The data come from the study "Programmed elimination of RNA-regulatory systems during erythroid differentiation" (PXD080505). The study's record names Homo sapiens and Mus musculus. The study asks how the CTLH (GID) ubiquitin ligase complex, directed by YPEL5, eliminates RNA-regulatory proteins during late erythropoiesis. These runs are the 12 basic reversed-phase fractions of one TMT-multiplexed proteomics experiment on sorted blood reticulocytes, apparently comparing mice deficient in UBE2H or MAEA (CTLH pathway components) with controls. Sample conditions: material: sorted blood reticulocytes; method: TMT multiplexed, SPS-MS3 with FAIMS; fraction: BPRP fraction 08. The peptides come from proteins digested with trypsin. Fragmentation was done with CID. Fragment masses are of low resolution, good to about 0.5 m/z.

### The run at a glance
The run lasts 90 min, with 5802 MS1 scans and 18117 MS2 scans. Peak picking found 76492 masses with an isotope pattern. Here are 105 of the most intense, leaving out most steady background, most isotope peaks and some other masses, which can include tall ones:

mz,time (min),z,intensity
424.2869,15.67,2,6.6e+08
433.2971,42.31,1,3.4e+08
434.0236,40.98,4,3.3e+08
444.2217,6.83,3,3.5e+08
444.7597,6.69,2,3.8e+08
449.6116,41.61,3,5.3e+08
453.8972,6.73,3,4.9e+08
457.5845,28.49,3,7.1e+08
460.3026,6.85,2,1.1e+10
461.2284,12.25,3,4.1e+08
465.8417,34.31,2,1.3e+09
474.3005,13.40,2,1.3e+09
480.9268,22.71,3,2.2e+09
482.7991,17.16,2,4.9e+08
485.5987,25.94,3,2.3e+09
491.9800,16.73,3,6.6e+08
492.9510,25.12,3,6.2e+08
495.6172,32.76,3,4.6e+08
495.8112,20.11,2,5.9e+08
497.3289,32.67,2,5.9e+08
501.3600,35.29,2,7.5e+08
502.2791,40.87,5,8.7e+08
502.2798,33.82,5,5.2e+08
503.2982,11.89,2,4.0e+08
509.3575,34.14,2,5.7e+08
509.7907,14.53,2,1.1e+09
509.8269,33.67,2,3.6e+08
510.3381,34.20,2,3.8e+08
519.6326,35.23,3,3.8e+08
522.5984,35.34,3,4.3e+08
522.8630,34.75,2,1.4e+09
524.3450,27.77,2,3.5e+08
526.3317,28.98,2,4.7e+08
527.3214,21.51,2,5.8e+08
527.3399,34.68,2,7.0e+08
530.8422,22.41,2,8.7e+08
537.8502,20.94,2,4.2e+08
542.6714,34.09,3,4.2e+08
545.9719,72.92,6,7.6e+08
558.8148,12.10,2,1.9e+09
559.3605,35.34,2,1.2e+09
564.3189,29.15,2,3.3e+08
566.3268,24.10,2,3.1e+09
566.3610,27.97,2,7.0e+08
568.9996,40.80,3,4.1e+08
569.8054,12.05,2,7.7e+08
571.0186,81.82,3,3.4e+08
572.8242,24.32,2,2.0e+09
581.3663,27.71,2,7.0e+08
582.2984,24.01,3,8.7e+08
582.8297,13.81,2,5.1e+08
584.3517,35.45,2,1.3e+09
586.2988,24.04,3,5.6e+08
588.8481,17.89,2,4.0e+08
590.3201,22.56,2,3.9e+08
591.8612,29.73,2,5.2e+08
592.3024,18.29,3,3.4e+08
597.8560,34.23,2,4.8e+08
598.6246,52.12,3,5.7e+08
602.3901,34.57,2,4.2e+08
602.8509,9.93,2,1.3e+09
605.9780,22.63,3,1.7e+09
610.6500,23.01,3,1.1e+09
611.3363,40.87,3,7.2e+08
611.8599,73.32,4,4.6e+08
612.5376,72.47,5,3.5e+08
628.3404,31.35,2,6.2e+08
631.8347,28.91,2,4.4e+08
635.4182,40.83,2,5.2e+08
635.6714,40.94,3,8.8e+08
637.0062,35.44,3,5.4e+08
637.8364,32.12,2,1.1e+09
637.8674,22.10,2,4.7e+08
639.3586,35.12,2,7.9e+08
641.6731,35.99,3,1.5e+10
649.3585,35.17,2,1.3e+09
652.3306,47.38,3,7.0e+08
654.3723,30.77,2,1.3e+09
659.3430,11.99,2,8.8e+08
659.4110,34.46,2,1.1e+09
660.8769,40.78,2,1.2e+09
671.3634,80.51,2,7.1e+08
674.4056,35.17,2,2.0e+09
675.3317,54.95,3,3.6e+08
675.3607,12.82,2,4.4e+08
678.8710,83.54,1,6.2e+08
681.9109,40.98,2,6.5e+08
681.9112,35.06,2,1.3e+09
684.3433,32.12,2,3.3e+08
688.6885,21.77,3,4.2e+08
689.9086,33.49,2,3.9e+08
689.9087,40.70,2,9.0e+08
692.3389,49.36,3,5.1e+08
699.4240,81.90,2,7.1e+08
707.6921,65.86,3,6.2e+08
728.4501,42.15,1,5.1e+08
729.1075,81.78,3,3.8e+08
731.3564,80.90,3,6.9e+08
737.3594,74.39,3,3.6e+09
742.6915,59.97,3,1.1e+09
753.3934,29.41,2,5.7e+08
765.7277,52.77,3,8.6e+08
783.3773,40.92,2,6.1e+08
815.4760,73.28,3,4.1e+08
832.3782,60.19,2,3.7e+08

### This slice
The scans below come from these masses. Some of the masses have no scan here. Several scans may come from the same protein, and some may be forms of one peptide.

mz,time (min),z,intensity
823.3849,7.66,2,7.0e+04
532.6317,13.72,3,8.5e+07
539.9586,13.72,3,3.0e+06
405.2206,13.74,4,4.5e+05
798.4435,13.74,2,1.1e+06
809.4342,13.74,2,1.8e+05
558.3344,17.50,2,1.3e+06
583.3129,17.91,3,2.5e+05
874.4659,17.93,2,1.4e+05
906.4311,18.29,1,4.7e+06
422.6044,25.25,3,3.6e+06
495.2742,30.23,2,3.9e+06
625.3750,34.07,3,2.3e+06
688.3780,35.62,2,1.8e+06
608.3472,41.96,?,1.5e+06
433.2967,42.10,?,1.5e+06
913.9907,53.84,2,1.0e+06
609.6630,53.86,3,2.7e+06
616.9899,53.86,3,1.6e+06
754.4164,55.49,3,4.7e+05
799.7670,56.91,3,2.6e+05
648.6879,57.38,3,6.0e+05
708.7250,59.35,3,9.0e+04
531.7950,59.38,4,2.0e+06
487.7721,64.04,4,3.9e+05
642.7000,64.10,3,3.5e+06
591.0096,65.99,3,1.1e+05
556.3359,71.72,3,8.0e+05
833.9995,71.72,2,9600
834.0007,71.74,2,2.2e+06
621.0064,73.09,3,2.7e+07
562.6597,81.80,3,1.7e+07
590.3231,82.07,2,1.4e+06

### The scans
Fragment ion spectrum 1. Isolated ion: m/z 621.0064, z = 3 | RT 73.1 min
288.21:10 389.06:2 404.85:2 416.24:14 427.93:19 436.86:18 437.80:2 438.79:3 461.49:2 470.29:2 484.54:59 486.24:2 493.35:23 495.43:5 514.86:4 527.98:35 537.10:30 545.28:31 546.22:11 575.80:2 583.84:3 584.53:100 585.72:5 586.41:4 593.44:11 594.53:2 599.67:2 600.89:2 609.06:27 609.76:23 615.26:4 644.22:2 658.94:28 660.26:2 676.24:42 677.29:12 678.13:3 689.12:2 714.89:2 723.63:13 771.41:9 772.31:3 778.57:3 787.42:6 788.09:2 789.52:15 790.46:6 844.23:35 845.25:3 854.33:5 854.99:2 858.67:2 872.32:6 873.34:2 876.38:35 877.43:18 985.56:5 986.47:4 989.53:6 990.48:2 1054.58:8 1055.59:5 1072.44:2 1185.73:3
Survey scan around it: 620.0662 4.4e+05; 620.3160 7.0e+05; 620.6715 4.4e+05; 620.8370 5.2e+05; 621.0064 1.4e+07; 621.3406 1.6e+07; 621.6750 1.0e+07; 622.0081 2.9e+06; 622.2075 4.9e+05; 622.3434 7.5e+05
Leading candidate: [TMT6plex]-GEVAGQTLSLMEQLR
Estimated probability: 99%
Peak assignments: y2 288.21, y3 or b2 416.24, b7-H2O(2+) 427.93, b7(2+) 436.86, y7(2+) 438.79, b8-H2O(2+) 484.54, y8-H2O(2+) 486.24, b8(2+) 493.35, y8(2+) 495.43, b9-H2O(2+) 527.98, b9(2+) or y9-H2O(2+) 537.10, y4 545.28, y4 isotope 546.22, b10-H2O(2+) 584.53, b4 586.41, b10(2+) 593.44, y10(2+) 609.76, b11(2+) 658.94, y5 676.24, y5 isotope 677.29, y13(2+) or b12(2+) 723.63, b6 771.41, b6 isotope 772.31, b13-H2O(2+) 778.57, b13(2+) 787.42, y6 789.52, y6 isotope 790.46, b14(2+) 844.23, b7 872.32, b7 isotope 873.34, y7 876.38, y7 isotope 877.43, b8 985.56, b8 isotope 986.47, y8 989.53, y8 isotope 990.48, b9-H2O 1054.58, b9-H2O isotope 1055.59, b10 1185.73

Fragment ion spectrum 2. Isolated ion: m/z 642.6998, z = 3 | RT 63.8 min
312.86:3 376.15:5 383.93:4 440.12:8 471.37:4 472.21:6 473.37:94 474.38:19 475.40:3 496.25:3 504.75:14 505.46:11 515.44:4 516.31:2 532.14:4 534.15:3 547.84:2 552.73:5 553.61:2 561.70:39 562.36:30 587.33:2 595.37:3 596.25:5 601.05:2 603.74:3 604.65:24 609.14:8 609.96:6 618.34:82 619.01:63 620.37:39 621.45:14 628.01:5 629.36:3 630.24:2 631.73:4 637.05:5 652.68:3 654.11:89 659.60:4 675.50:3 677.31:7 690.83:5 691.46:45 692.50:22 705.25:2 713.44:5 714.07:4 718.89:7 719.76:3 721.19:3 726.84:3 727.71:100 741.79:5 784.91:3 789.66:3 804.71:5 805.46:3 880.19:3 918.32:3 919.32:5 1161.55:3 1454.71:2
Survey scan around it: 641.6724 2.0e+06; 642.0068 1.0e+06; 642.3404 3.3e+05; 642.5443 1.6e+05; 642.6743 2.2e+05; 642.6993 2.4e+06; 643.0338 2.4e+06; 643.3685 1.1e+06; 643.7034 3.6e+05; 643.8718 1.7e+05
Leading candidate: [TMT6plex]-DGIHNLENIAFPK[TMT6plex]
Estimated probability: 99%
Peak assignments: y1 376.15, b6(2+) 440.12, y2 473.37, y2 isotope 474.38, b7(2+) 504.75, b8(2+) 561.70, b9(2+) 618.34, y3 620.37, y3 isotope 621.45, b10(2+) 654.11, y4 691.46, y4 isotope 692.50, b11(2+) 727.71, y5 804.71

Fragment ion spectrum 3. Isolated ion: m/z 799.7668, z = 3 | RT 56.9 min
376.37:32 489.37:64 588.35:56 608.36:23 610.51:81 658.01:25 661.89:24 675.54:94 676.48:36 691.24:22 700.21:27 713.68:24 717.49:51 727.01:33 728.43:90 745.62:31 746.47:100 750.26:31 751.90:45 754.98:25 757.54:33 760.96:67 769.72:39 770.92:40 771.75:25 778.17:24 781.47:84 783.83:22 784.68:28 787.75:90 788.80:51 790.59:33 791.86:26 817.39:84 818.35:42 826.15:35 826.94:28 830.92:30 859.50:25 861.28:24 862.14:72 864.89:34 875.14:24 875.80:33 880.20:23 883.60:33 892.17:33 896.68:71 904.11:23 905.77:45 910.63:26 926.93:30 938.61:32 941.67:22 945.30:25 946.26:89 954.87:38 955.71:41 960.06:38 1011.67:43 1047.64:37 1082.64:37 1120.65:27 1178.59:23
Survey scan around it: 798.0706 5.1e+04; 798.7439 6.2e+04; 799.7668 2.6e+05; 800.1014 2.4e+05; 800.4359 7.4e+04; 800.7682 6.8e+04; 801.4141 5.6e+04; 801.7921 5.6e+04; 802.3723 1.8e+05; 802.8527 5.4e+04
Leading candidate: [TMT6plex]-ESEGALHEHMTSLASVLK[TMT6plex]
Estimated probability: 98%
Peak assignments: y1 376.37, y2 489.37, y3 588.35, y15(3+) 608.36, b9(2+) 610.51, y4 675.54, y4 isotope 676.48, y5 746.47, b12(2+) 769.72, y12(2+) 791.86, y6 859.50, b14(2+) 862.14, y14(2+) 883.60, b16(2+) 954.87, b17(2+) 1011.67, y8 1047.64, y9 1178.59

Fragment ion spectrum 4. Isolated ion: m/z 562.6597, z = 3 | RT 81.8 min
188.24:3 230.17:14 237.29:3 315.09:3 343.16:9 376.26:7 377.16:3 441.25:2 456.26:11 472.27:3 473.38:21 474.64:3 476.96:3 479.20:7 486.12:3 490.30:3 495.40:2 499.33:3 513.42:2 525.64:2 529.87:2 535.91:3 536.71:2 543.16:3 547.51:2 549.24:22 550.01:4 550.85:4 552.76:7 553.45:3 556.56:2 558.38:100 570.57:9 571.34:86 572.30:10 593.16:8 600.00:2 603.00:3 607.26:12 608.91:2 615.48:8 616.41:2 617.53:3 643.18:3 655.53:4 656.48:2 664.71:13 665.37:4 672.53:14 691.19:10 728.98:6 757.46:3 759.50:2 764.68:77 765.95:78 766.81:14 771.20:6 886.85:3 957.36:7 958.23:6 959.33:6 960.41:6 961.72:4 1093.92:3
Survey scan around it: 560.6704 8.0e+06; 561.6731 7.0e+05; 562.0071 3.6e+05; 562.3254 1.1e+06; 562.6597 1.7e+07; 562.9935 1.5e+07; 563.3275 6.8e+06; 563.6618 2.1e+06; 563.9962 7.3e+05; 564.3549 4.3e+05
Leading candidate: none found

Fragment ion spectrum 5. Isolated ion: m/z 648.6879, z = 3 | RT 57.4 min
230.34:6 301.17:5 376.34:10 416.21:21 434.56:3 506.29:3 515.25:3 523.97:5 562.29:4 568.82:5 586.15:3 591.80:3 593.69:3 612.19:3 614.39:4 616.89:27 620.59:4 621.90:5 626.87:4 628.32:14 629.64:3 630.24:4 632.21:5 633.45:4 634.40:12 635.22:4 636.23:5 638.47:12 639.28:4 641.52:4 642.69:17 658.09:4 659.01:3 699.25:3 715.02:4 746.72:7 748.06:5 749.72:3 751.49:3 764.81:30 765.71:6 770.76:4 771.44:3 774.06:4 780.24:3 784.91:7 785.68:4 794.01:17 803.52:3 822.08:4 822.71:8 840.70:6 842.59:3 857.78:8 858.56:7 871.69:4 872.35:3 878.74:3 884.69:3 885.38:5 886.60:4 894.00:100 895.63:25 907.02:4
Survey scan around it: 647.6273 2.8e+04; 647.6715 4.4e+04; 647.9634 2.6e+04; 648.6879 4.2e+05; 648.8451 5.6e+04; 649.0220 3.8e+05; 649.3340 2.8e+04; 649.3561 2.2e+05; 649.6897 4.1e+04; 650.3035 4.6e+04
Leading candidate: no reliable match

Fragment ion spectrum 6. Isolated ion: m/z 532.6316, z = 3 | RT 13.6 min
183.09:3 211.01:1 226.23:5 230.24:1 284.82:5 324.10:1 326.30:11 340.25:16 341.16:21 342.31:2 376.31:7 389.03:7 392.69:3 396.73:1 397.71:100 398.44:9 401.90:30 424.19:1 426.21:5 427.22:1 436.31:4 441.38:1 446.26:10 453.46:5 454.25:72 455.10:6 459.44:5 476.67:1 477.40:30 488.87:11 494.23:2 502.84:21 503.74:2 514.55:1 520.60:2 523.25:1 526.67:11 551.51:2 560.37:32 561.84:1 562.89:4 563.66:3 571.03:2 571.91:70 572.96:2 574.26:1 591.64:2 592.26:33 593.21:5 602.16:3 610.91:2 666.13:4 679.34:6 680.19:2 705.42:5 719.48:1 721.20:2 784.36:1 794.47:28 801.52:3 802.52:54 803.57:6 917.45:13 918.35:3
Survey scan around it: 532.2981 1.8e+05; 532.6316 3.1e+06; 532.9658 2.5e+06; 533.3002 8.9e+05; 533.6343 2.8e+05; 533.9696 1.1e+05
Leading candidate: [TMT6plex]-SHPQDPIDTK[TMT6plex]
Estimated probability: 99%
Peak assignments: b4(2+) 340.25, y1 376.31, b5(2+) 397.71, y5(2+) 401.90, a2 426.21, b2-H2O 436.31, b6(2+) 446.26, b2 454.25, b2 isotope 455.10, y2 477.40, b7(2+) 502.84, prec-H2O(3+) 526.67, b8(2+) 560.37, y8(2+) 571.91, y3 592.26, y3 isotope 593.21, b4 679.34, b4 isotope 680.19, y4 705.42, b5 794.47, y5 802.52, y5 isotope 803.57, y6 917.45, y6 isotope 918.35

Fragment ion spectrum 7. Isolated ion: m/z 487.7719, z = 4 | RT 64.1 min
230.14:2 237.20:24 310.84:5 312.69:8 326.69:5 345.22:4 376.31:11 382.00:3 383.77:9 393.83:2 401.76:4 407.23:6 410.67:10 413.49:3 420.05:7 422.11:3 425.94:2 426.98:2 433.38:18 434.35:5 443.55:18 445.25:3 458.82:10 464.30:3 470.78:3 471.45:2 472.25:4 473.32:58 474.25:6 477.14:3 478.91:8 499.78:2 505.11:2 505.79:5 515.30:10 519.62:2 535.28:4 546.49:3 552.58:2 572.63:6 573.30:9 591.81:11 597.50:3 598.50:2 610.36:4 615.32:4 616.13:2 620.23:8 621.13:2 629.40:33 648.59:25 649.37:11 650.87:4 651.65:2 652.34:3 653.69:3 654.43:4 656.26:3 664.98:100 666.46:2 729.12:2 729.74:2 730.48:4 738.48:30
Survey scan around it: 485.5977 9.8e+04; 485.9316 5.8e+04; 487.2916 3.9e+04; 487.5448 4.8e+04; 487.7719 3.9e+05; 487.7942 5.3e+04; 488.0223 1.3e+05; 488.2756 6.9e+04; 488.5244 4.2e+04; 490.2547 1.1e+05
Leading candidate: unknown

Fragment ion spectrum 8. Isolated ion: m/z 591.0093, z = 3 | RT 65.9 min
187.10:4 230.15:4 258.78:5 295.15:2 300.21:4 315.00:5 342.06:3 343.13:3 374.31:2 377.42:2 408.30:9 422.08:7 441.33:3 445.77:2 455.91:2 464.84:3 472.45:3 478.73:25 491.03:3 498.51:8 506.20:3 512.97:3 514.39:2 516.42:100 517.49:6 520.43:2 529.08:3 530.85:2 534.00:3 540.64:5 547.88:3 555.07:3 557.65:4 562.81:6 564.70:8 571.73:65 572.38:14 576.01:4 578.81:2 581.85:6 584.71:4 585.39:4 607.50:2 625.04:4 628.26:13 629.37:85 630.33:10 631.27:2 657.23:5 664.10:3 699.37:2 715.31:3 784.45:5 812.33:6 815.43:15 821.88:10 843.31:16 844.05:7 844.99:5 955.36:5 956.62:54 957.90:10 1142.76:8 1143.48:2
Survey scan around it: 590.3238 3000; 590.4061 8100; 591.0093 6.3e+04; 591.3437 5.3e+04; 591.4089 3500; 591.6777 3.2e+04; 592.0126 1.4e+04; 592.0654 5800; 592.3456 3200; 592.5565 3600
Leading candidate: [TMT6plex]-LEQDQLWIGT[Dehydrated]K[TMT6plex]
Estimated probability: 90%
Peak assignments: y5(2+) 408.30, y2-H2O 441.33, y6(2+) 464.84, b2 472.45, b6(2+) 478.73, y3 516.42, y3 isotope 517.49, y7(2+) 529.08, b7(2+) 571.73, b8(2+) 628.26, y4 629.37, y4 isotope 630.33, b4 715.31, y5 815.43, b5 843.31, b6 956.62, b7 1142.76

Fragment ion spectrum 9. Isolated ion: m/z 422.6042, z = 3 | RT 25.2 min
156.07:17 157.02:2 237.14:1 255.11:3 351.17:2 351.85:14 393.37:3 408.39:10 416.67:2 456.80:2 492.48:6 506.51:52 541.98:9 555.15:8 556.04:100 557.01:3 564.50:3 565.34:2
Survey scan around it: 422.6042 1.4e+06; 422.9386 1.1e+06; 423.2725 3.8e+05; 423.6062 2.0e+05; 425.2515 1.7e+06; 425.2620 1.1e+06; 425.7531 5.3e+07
Leading candidate: [TMT6plex]-K[TMT6plex]DVIPVH
Estimated probability: 98%
Peak assignments: y1 156.07, y2 255.11, b2(2+) 351.85, prec-H2O(3+) 416.67, b5(2+) 506.51, b6(2+) 556.04, y5 564.50, y5 isotope 565.34

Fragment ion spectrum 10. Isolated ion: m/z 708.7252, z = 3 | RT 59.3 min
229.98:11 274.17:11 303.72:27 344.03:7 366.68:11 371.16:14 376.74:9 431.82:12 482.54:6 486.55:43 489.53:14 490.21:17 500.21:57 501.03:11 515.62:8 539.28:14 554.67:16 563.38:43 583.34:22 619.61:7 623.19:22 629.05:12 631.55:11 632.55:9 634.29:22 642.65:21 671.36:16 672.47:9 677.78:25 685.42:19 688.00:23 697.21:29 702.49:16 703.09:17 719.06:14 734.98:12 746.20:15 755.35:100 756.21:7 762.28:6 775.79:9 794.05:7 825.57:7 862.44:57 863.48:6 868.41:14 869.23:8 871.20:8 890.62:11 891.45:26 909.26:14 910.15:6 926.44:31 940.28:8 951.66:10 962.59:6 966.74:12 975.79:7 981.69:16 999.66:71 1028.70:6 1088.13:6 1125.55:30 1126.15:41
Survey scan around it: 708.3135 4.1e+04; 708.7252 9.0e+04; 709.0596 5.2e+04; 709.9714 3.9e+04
Leading candidate: [TMT6plex]-LGPHIDHPC[Carbamidomethyl]LPLAEAVR
Estimated probability: 99%
Peak assignments: y2 274.17, b6(2+) 431.82, b7(2+) 500.21, y10(2+) 563.38, b9(2+) 629.05, b4 634.29, b10(2+) 685.42, y7 755.35, y7 isotope 756.21, b6 862.44, b6 isotope 863.48, y8 868.41, y8 isotope 869.23, b14(2+) 890.62, y16(2+) 891.45, b15(2+) 926.44, b16(2+) 975.79, b7 999.66, y9 1028.70, y10 1125.55

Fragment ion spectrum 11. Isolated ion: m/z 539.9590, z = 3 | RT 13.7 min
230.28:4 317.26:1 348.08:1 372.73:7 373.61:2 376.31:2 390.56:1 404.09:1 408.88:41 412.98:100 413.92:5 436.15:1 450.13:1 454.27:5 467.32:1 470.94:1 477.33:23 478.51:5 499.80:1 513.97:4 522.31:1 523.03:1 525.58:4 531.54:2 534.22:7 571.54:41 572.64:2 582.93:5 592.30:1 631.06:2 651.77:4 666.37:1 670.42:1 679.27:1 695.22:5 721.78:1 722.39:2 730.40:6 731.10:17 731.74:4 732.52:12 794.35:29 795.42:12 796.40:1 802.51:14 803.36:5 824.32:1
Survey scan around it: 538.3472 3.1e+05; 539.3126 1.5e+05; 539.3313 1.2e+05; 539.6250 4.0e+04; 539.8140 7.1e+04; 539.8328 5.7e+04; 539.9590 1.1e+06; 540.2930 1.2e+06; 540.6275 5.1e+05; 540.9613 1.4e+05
Relative to scan 6, this peptide measures about 21.98 Da heavier. Recurring here: scan 6's b2, y1, y2 and y5. Moved by the same mass, divided by the ion's charge: that scan's b5(2+) to 408.88, b7(2+) to 513.97, b8(2+) to 571.54, y8(2+) to 582.93.
Leading candidate: [TMT6plex]-SHPQDPIDTK[TMT6plex] plus a sodium ion in place of a proton (+21.982 Da), site not determined
Estimated probability: 90%
Peak assignments: y1 376.31, b5(2+) 408.88, b2 454.27, y2 477.33, y2 isotope 478.51, b7(2+) 513.97, b8(2+) 571.54, y8(2+) 582.93, y5 802.51, y5 isotope 803.36

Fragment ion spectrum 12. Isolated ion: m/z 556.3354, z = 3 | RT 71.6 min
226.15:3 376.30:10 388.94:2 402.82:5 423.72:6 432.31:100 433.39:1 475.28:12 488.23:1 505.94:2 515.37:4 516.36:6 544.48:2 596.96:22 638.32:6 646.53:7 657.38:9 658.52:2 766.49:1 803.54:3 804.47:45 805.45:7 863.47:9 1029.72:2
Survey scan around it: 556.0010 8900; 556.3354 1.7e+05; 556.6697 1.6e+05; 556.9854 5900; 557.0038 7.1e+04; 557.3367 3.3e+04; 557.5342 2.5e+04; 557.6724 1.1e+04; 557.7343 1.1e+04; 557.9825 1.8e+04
Leading candidate: [TMT6plex]-TVNLFPQYVK[TMT6plex]
Estimated probability: 99%
Peak assignments: y1 376.30, b5(2+) 402.82, y5(2+) 432.31, y2 475.28, y6(2+) 505.94, b7(2+) 515.37, a3 516.36, b8(2+) 596.96, y3 638.32, b9(2+) 646.53, b4 657.38, b4 isotope 658.52, y4 766.49, b5 804.47, b5 isotope 805.45, y5 863.47, b7 1029.72

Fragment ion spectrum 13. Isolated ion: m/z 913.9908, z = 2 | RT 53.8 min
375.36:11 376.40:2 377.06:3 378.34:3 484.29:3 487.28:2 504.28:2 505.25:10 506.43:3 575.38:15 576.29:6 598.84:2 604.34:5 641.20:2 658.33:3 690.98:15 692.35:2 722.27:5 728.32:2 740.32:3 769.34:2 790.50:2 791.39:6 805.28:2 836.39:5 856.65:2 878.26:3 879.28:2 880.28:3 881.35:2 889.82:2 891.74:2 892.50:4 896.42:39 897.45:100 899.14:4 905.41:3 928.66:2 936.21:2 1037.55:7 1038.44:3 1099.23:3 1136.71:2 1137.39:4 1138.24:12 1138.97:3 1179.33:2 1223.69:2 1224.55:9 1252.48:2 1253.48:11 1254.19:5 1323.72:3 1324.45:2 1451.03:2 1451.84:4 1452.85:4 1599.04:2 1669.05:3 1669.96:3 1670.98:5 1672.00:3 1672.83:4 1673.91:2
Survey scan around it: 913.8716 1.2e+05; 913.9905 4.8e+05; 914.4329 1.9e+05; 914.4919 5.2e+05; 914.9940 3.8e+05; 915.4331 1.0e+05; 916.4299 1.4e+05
Leading candidate: [TMT6plex]-FQVSVTMDDAQK[TMT6plex]
Estimated probability: 99%
Peak assignments: b1 377.06, y2 504.28, b2 505.25, b2 isotope 506.43, y3 575.38, b3 604.34, b5 790.50, y7 1037.55, y7 isotope 1038.44, y8 1136.71, b8 1137.39, y9 1223.69, a9 1224.55, b9 1252.48, b10 1323.72, b11 1451.84, b11 isotope 1452.85

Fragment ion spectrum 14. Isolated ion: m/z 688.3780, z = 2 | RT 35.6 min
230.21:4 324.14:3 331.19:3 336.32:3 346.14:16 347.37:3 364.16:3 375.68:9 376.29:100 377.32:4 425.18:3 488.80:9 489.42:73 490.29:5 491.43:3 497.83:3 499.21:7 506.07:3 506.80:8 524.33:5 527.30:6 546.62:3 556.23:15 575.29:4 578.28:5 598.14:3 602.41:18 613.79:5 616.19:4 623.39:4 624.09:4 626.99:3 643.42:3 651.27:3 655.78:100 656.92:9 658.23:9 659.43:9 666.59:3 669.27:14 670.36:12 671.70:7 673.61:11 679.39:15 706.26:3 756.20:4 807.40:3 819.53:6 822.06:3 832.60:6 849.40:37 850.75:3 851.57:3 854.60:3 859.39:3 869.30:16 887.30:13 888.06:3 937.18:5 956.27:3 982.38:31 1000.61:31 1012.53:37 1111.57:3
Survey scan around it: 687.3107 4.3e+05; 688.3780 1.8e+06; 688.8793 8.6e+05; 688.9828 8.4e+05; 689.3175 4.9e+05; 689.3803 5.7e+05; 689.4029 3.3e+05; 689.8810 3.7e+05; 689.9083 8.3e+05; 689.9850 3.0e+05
Leading candidate: YTVYC[Carbamidomethyl]SLIK[TMT6plex]
Estimated probability: 99%
Peak assignments: b3-H2O 346.14, b3 364.16, y1 376.29, y1 isotope 377.32, y2 489.42, y2 isotope 490.29, a4 499.21, y6(2+) 506.80, b4 527.30, y7(2+) 556.23, y3 602.41, b5-H2O 669.27, prec-H2O(2+) 679.39, b6-H2O 756.20, y5 849.40, a7 859.39, b7-H2O 869.30, b7 887.30, b8-H2O 982.38, b8 1000.61, y6 1012.53, y7 1111.57

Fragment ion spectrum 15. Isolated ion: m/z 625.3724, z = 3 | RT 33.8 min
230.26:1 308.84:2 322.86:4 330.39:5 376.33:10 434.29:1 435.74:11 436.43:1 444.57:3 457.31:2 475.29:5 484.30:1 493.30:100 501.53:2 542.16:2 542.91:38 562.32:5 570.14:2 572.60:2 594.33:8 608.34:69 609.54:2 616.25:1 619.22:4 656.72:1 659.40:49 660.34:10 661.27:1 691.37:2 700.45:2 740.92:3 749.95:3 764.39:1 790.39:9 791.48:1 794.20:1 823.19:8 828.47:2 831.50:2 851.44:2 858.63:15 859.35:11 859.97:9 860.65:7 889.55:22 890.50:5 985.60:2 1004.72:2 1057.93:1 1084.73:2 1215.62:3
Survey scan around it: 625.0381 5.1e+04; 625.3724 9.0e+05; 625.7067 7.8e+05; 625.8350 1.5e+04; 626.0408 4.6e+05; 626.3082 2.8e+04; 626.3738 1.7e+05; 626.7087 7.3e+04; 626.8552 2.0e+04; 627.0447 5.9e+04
Leading candidate: [TMT6plex]-GK[TMT6plex]PEDVMPSVK[TMT6plex]
Estimated probability: 99%
Peak assignments: b2(2+) 322.86, y4(2+) 330.39, y1 376.33, b4(2+) 435.74, y2-H2O 457.31, y2 475.29, b5(2+) 493.30, b6(2+) 542.91, y3 562.32, b7(2+) 608.34, y4 659.40, y4 isotope 660.34, b9-H2O(2+) 691.37, b9(2+) 700.45, b10-H2O(2+) 740.92, b10(2+) 749.95, y5 790.39, y5 isotope 791.48, y6 889.55, y6 isotope 890.50, b6 1084.73, b7 1215.62

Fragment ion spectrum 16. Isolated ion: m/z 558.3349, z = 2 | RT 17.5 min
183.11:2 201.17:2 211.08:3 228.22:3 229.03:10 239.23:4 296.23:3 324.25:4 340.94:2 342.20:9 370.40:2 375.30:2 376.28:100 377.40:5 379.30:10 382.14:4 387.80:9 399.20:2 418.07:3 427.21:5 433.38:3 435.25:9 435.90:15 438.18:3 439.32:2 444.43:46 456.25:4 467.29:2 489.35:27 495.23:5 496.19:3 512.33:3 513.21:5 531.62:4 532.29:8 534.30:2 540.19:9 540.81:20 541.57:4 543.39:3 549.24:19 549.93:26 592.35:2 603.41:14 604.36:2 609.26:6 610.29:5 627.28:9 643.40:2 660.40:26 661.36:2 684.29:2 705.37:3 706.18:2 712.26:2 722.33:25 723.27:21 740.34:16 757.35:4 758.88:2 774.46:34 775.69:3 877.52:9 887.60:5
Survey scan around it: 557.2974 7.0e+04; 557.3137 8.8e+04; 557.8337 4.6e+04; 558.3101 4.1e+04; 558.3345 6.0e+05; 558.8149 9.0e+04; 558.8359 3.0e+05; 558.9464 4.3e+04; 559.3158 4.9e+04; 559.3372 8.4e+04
Leading candidate: EVINGNIK[TMT6plex]
Estimated probability: 99%
Peak assignments: a2 201.17, b2-H2O 211.08, b2 229.03, b3-H2O 324.25, b3 342.20, y1 376.28, y1 isotope 377.40, y5(2+) 387.80, b4-H2O 438.18, y6(2+) 444.43, b4 456.25, y2 489.35, b5-H2O 495.23, b5 513.21, prec-H2O(2+) 549.24, y3 603.41, y3 isotope 604.36, b6-H2O 609.26, b6 627.28, y4-NH3 643.40, y4 660.40, y4 isotope 661.36, b7-H2O 722.33, b7 740.34, y5-NH3 757.35, y5 774.46, y6 887.60

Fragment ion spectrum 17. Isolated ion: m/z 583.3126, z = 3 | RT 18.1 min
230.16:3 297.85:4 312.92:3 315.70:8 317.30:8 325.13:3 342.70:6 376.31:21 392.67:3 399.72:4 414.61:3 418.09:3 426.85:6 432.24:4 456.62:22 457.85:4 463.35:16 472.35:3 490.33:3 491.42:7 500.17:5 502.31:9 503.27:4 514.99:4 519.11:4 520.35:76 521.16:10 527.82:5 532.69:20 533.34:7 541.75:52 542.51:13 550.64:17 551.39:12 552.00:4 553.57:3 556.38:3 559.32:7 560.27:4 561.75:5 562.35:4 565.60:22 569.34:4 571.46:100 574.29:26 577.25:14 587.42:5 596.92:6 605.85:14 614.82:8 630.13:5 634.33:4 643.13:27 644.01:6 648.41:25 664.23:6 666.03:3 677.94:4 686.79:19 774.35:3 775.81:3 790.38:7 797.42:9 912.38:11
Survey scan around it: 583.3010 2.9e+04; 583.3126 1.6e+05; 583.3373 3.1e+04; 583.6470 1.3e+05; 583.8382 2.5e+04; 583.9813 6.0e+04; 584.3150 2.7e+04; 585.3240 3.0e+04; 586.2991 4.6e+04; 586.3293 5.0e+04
Leading candidate: [TMT6plex]-NQDPLDSTQGSK[TMT6plex]
Estimated probability: 99%
Peak assignments: y1 376.31, b6(2+) 456.62, y2 463.35, b2 472.35, y3-H2O 502.31, y3 520.35, y3 isotope 521.16, y8(2+) 532.69, b8-H2O(2+) 541.75, b8(2+) 550.64, a3 559.32, b3-H2O 569.34, b3 587.42, b9-H2O(2+) 605.85, b9(2+) 614.82, y4 648.41, b11(2+) 686.79, b5 797.42, b6 912.38

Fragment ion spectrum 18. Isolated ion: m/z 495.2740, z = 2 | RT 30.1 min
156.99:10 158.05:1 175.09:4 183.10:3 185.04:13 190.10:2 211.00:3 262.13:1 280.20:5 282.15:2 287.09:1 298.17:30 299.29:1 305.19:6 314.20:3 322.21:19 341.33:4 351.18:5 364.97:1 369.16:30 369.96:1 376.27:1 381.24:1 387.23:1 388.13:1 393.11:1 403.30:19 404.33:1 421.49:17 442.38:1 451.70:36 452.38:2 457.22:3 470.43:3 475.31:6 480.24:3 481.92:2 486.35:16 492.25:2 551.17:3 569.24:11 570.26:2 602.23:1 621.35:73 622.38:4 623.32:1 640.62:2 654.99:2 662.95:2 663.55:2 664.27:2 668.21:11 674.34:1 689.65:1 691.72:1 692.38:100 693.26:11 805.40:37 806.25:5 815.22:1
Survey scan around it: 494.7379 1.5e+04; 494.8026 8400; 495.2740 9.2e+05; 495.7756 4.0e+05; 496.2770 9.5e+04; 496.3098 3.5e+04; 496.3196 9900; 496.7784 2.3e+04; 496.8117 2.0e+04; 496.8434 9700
Leading candidate: none found

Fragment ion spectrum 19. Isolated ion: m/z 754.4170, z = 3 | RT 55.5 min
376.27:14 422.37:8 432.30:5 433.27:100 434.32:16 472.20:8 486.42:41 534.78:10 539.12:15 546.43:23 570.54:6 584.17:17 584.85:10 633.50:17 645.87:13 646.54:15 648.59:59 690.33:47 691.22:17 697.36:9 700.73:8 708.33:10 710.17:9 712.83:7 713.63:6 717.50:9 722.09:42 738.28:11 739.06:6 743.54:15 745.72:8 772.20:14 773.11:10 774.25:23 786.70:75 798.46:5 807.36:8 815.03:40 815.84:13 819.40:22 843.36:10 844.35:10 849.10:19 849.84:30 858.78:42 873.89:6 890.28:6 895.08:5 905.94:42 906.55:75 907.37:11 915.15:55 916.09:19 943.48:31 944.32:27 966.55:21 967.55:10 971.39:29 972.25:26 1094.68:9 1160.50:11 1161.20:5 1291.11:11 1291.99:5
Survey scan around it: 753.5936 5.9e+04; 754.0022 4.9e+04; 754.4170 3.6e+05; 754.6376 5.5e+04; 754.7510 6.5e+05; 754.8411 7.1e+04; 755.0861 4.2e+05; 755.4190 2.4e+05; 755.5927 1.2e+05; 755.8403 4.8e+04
Leading candidate: [TMT6plex]-LEHAYQPVQFEGSLGK[TMT6plex]
Estimated probability: 99%
Peak assignments: y1 376.27, b5(2+) 422.37, y2 433.27, y2 isotope 434.32, b2 472.20, b6(2+) 486.42, b7(2+) 534.78, y3 546.43, b8(2+) 584.17, y4 633.50, y10(2+) 645.87, b9(2+) 648.59, y5 690.33, y5 isotope 691.22, y11(2+) 710.17, b10-H2O(2+) 712.83, b10(2+) 722.09, b11(2+) 786.70, b12(2+) 815.03, y6 819.40, b5 843.36, b13(2+) 858.78, b14-H2O(2+) 905.94, b14(2+) 915.15, b15(2+) 943.48, y7 966.55, y7 isotope 967.55, b6 971.39, y8 1094.68

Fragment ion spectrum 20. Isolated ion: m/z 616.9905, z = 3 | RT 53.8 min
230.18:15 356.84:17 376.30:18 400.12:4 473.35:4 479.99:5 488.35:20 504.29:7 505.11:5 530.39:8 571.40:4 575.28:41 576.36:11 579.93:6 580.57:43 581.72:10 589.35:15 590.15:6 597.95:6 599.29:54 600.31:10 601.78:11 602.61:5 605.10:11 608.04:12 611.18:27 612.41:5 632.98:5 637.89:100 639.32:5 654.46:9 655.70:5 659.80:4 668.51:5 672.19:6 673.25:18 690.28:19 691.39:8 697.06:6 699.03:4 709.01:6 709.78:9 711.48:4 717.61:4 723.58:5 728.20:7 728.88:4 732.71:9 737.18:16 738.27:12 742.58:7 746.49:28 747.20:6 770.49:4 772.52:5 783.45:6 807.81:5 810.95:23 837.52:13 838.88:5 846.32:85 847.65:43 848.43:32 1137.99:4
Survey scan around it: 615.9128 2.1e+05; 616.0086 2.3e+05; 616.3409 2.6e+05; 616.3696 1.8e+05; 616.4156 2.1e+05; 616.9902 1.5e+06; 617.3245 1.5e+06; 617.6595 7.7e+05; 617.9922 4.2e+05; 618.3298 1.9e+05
Leading candidate: [TMT6plex]-FQVSVTMDDAQK[TMT6plex], carrying a sodium ion in place of a proton (+21.982 Da) at an undetermined site
Estimated probability: 90%
Peak assignments: y1 376.30, y6(2+) 479.99, y2 504.29, y7(2+) 530.39, y3 575.28, y8(2+) 579.93, b8(2+) 580.57, prec-H2O(3+) 611.18, b9(2+) 637.89, y4 690.28, b11(2+) or y11(2+) 737.18

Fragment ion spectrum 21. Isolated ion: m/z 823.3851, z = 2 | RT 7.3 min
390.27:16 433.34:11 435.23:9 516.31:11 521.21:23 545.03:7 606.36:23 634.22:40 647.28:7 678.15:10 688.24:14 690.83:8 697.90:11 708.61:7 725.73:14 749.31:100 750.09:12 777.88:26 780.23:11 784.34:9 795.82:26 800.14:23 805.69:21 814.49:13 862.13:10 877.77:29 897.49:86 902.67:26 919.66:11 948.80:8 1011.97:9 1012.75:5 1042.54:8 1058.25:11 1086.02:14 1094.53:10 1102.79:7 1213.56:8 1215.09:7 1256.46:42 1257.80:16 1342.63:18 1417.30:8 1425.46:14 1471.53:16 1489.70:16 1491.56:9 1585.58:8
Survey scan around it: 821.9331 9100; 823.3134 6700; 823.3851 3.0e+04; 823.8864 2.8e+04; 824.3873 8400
Leading candidate: [TMT6plex]-C[Carbamidomethyl]MIDQAHQEER
Estimated probability: 99%
Peak assignments: b1 390.27, y3 433.34, b2 521.21, a3 606.36, b3 634.22, b4 749.31, prec-H2O(2+) 814.49, y7 897.49, b8 1213.56, y10 1256.46, b9 1342.63, b10 1471.53

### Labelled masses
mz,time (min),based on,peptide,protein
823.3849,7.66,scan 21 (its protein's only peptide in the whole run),[TMT6plex]-C[Carbamidomethyl]MIDQAHQEER,Eif3k (rests on one peptide)
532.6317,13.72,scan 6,[TMT6plex]-SHPQDPIDTK[TMT6plex],Qars1
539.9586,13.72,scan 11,"[TMT6plex]-SHPQDPIDTK[TMT6plex] and a sodium ion in place of a proton (+21.982 Da), position not fixed by the fragments",Qars1
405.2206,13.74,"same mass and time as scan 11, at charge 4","[TMT6plex]-SHPQDPIDTK[TMT6plex] plus a sodium ion in place of a proton (+21.982 Da), site not determined",Qars1
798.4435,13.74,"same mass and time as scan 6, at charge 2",[TMT6plex]-SHPQDPIDTK[TMT6plex],Qars1
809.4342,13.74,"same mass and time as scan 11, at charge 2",[TMT6plex]-SHPQDPIDTK[TMT6plex] with a sodium ion in place of a proton (+21.982 Da) (unlocalised),Qars1
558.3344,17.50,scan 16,EVINGNIK[TMT6plex],Eif3g
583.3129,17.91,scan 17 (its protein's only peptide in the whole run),[TMT6plex]-NQDPLDSTQGSK[TMT6plex],Washc2 (rests on one peptide)
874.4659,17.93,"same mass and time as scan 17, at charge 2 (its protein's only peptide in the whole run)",[TMT6plex]-NQDPLDSTQGSK[TMT6plex],Washc2 (rests on one peptide)
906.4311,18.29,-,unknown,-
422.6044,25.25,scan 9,[TMT6plex]-K[TMT6plex]DVIPVH,Tpp2
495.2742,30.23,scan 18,unknown,-
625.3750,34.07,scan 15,[TMT6plex]-GK[TMT6plex]PEDVMPSVK[TMT6plex],Ubfd1
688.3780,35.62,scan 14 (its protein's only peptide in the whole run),YTVYC[Carbamidomethyl]SLIK[TMT6plex],Eif3m (rests on one peptide)
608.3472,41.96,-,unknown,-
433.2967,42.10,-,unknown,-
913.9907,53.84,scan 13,[TMT6plex]-FQVSVTMDDAQK[TMT6plex],Wnk1
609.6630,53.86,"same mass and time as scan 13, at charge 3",[TMT6plex]-FQVSVTMDDAQK[TMT6plex],Wnk1
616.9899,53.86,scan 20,[TMT6plex]-FQVSVTMDDAQK[TMT6plex] with a sodium ion in place of a proton (+21.982 Da) (unlocalised),Wnk1
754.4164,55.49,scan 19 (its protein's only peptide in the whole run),[TMT6plex]-LEHAYQPVQFEGSLGK[TMT6plex],Patl1 (rests on one peptide)
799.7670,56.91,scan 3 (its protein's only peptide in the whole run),[TMT6plex]-ESEGALHEHMTSLASVLK[TMT6plex],Arih2 (rests on one peptide)
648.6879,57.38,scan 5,unknown,-
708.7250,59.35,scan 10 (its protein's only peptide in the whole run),[TMT6plex]-LGPHIDHPC[Carbamidomethyl]LPLAEAVR,Trim56 (rests on one peptide)
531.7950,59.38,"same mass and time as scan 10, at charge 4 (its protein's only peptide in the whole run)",[TMT6plex]-LGPHIDHPC[Carbamidomethyl]LPLAEAVR,Trim56 (rests on one peptide)
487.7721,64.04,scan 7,unknown,-
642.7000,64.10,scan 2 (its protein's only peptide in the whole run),[TMT6plex]-DGIHNLENIAFPK[TMT6plex],Psmb2 (rests on one peptide)
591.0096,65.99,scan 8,[TMT6plex]-LEQDQLWIGT[Dehydrated]K[TMT6plex],Ubfd1
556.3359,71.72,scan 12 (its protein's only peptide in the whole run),[TMT6plex]-TVNLFPQYVK[TMT6plex],Scrn3 (rests on one peptide)
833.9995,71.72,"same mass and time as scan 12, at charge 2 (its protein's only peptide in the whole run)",[TMT6plex]-TVNLFPQYVK[TMT6plex],Scrn3 (rests on one peptide)
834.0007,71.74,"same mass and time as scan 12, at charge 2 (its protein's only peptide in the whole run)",[TMT6plex]-TVNLFPQYVK[TMT6plex],Scrn3 (rests on one peptide)
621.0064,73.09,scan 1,[TMT6plex]-GEVAGQTLSLMEQLR,Qars1
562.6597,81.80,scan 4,unknown,-
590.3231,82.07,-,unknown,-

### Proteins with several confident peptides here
- Scans 1, 6 and 11: 2 peptides of Glutamine--tRNA ligase (Qars1, Q8BML9). These scans cover residues 96-105 and 211-225 of its 775 residues.
- Scans 8 and 15: 2 peptides of Ubiquitin domain-containing protein UBFD1 (Ubfd1, Q78JW9). These scans cover residues 256-266 and 294-304 of its 368 residues.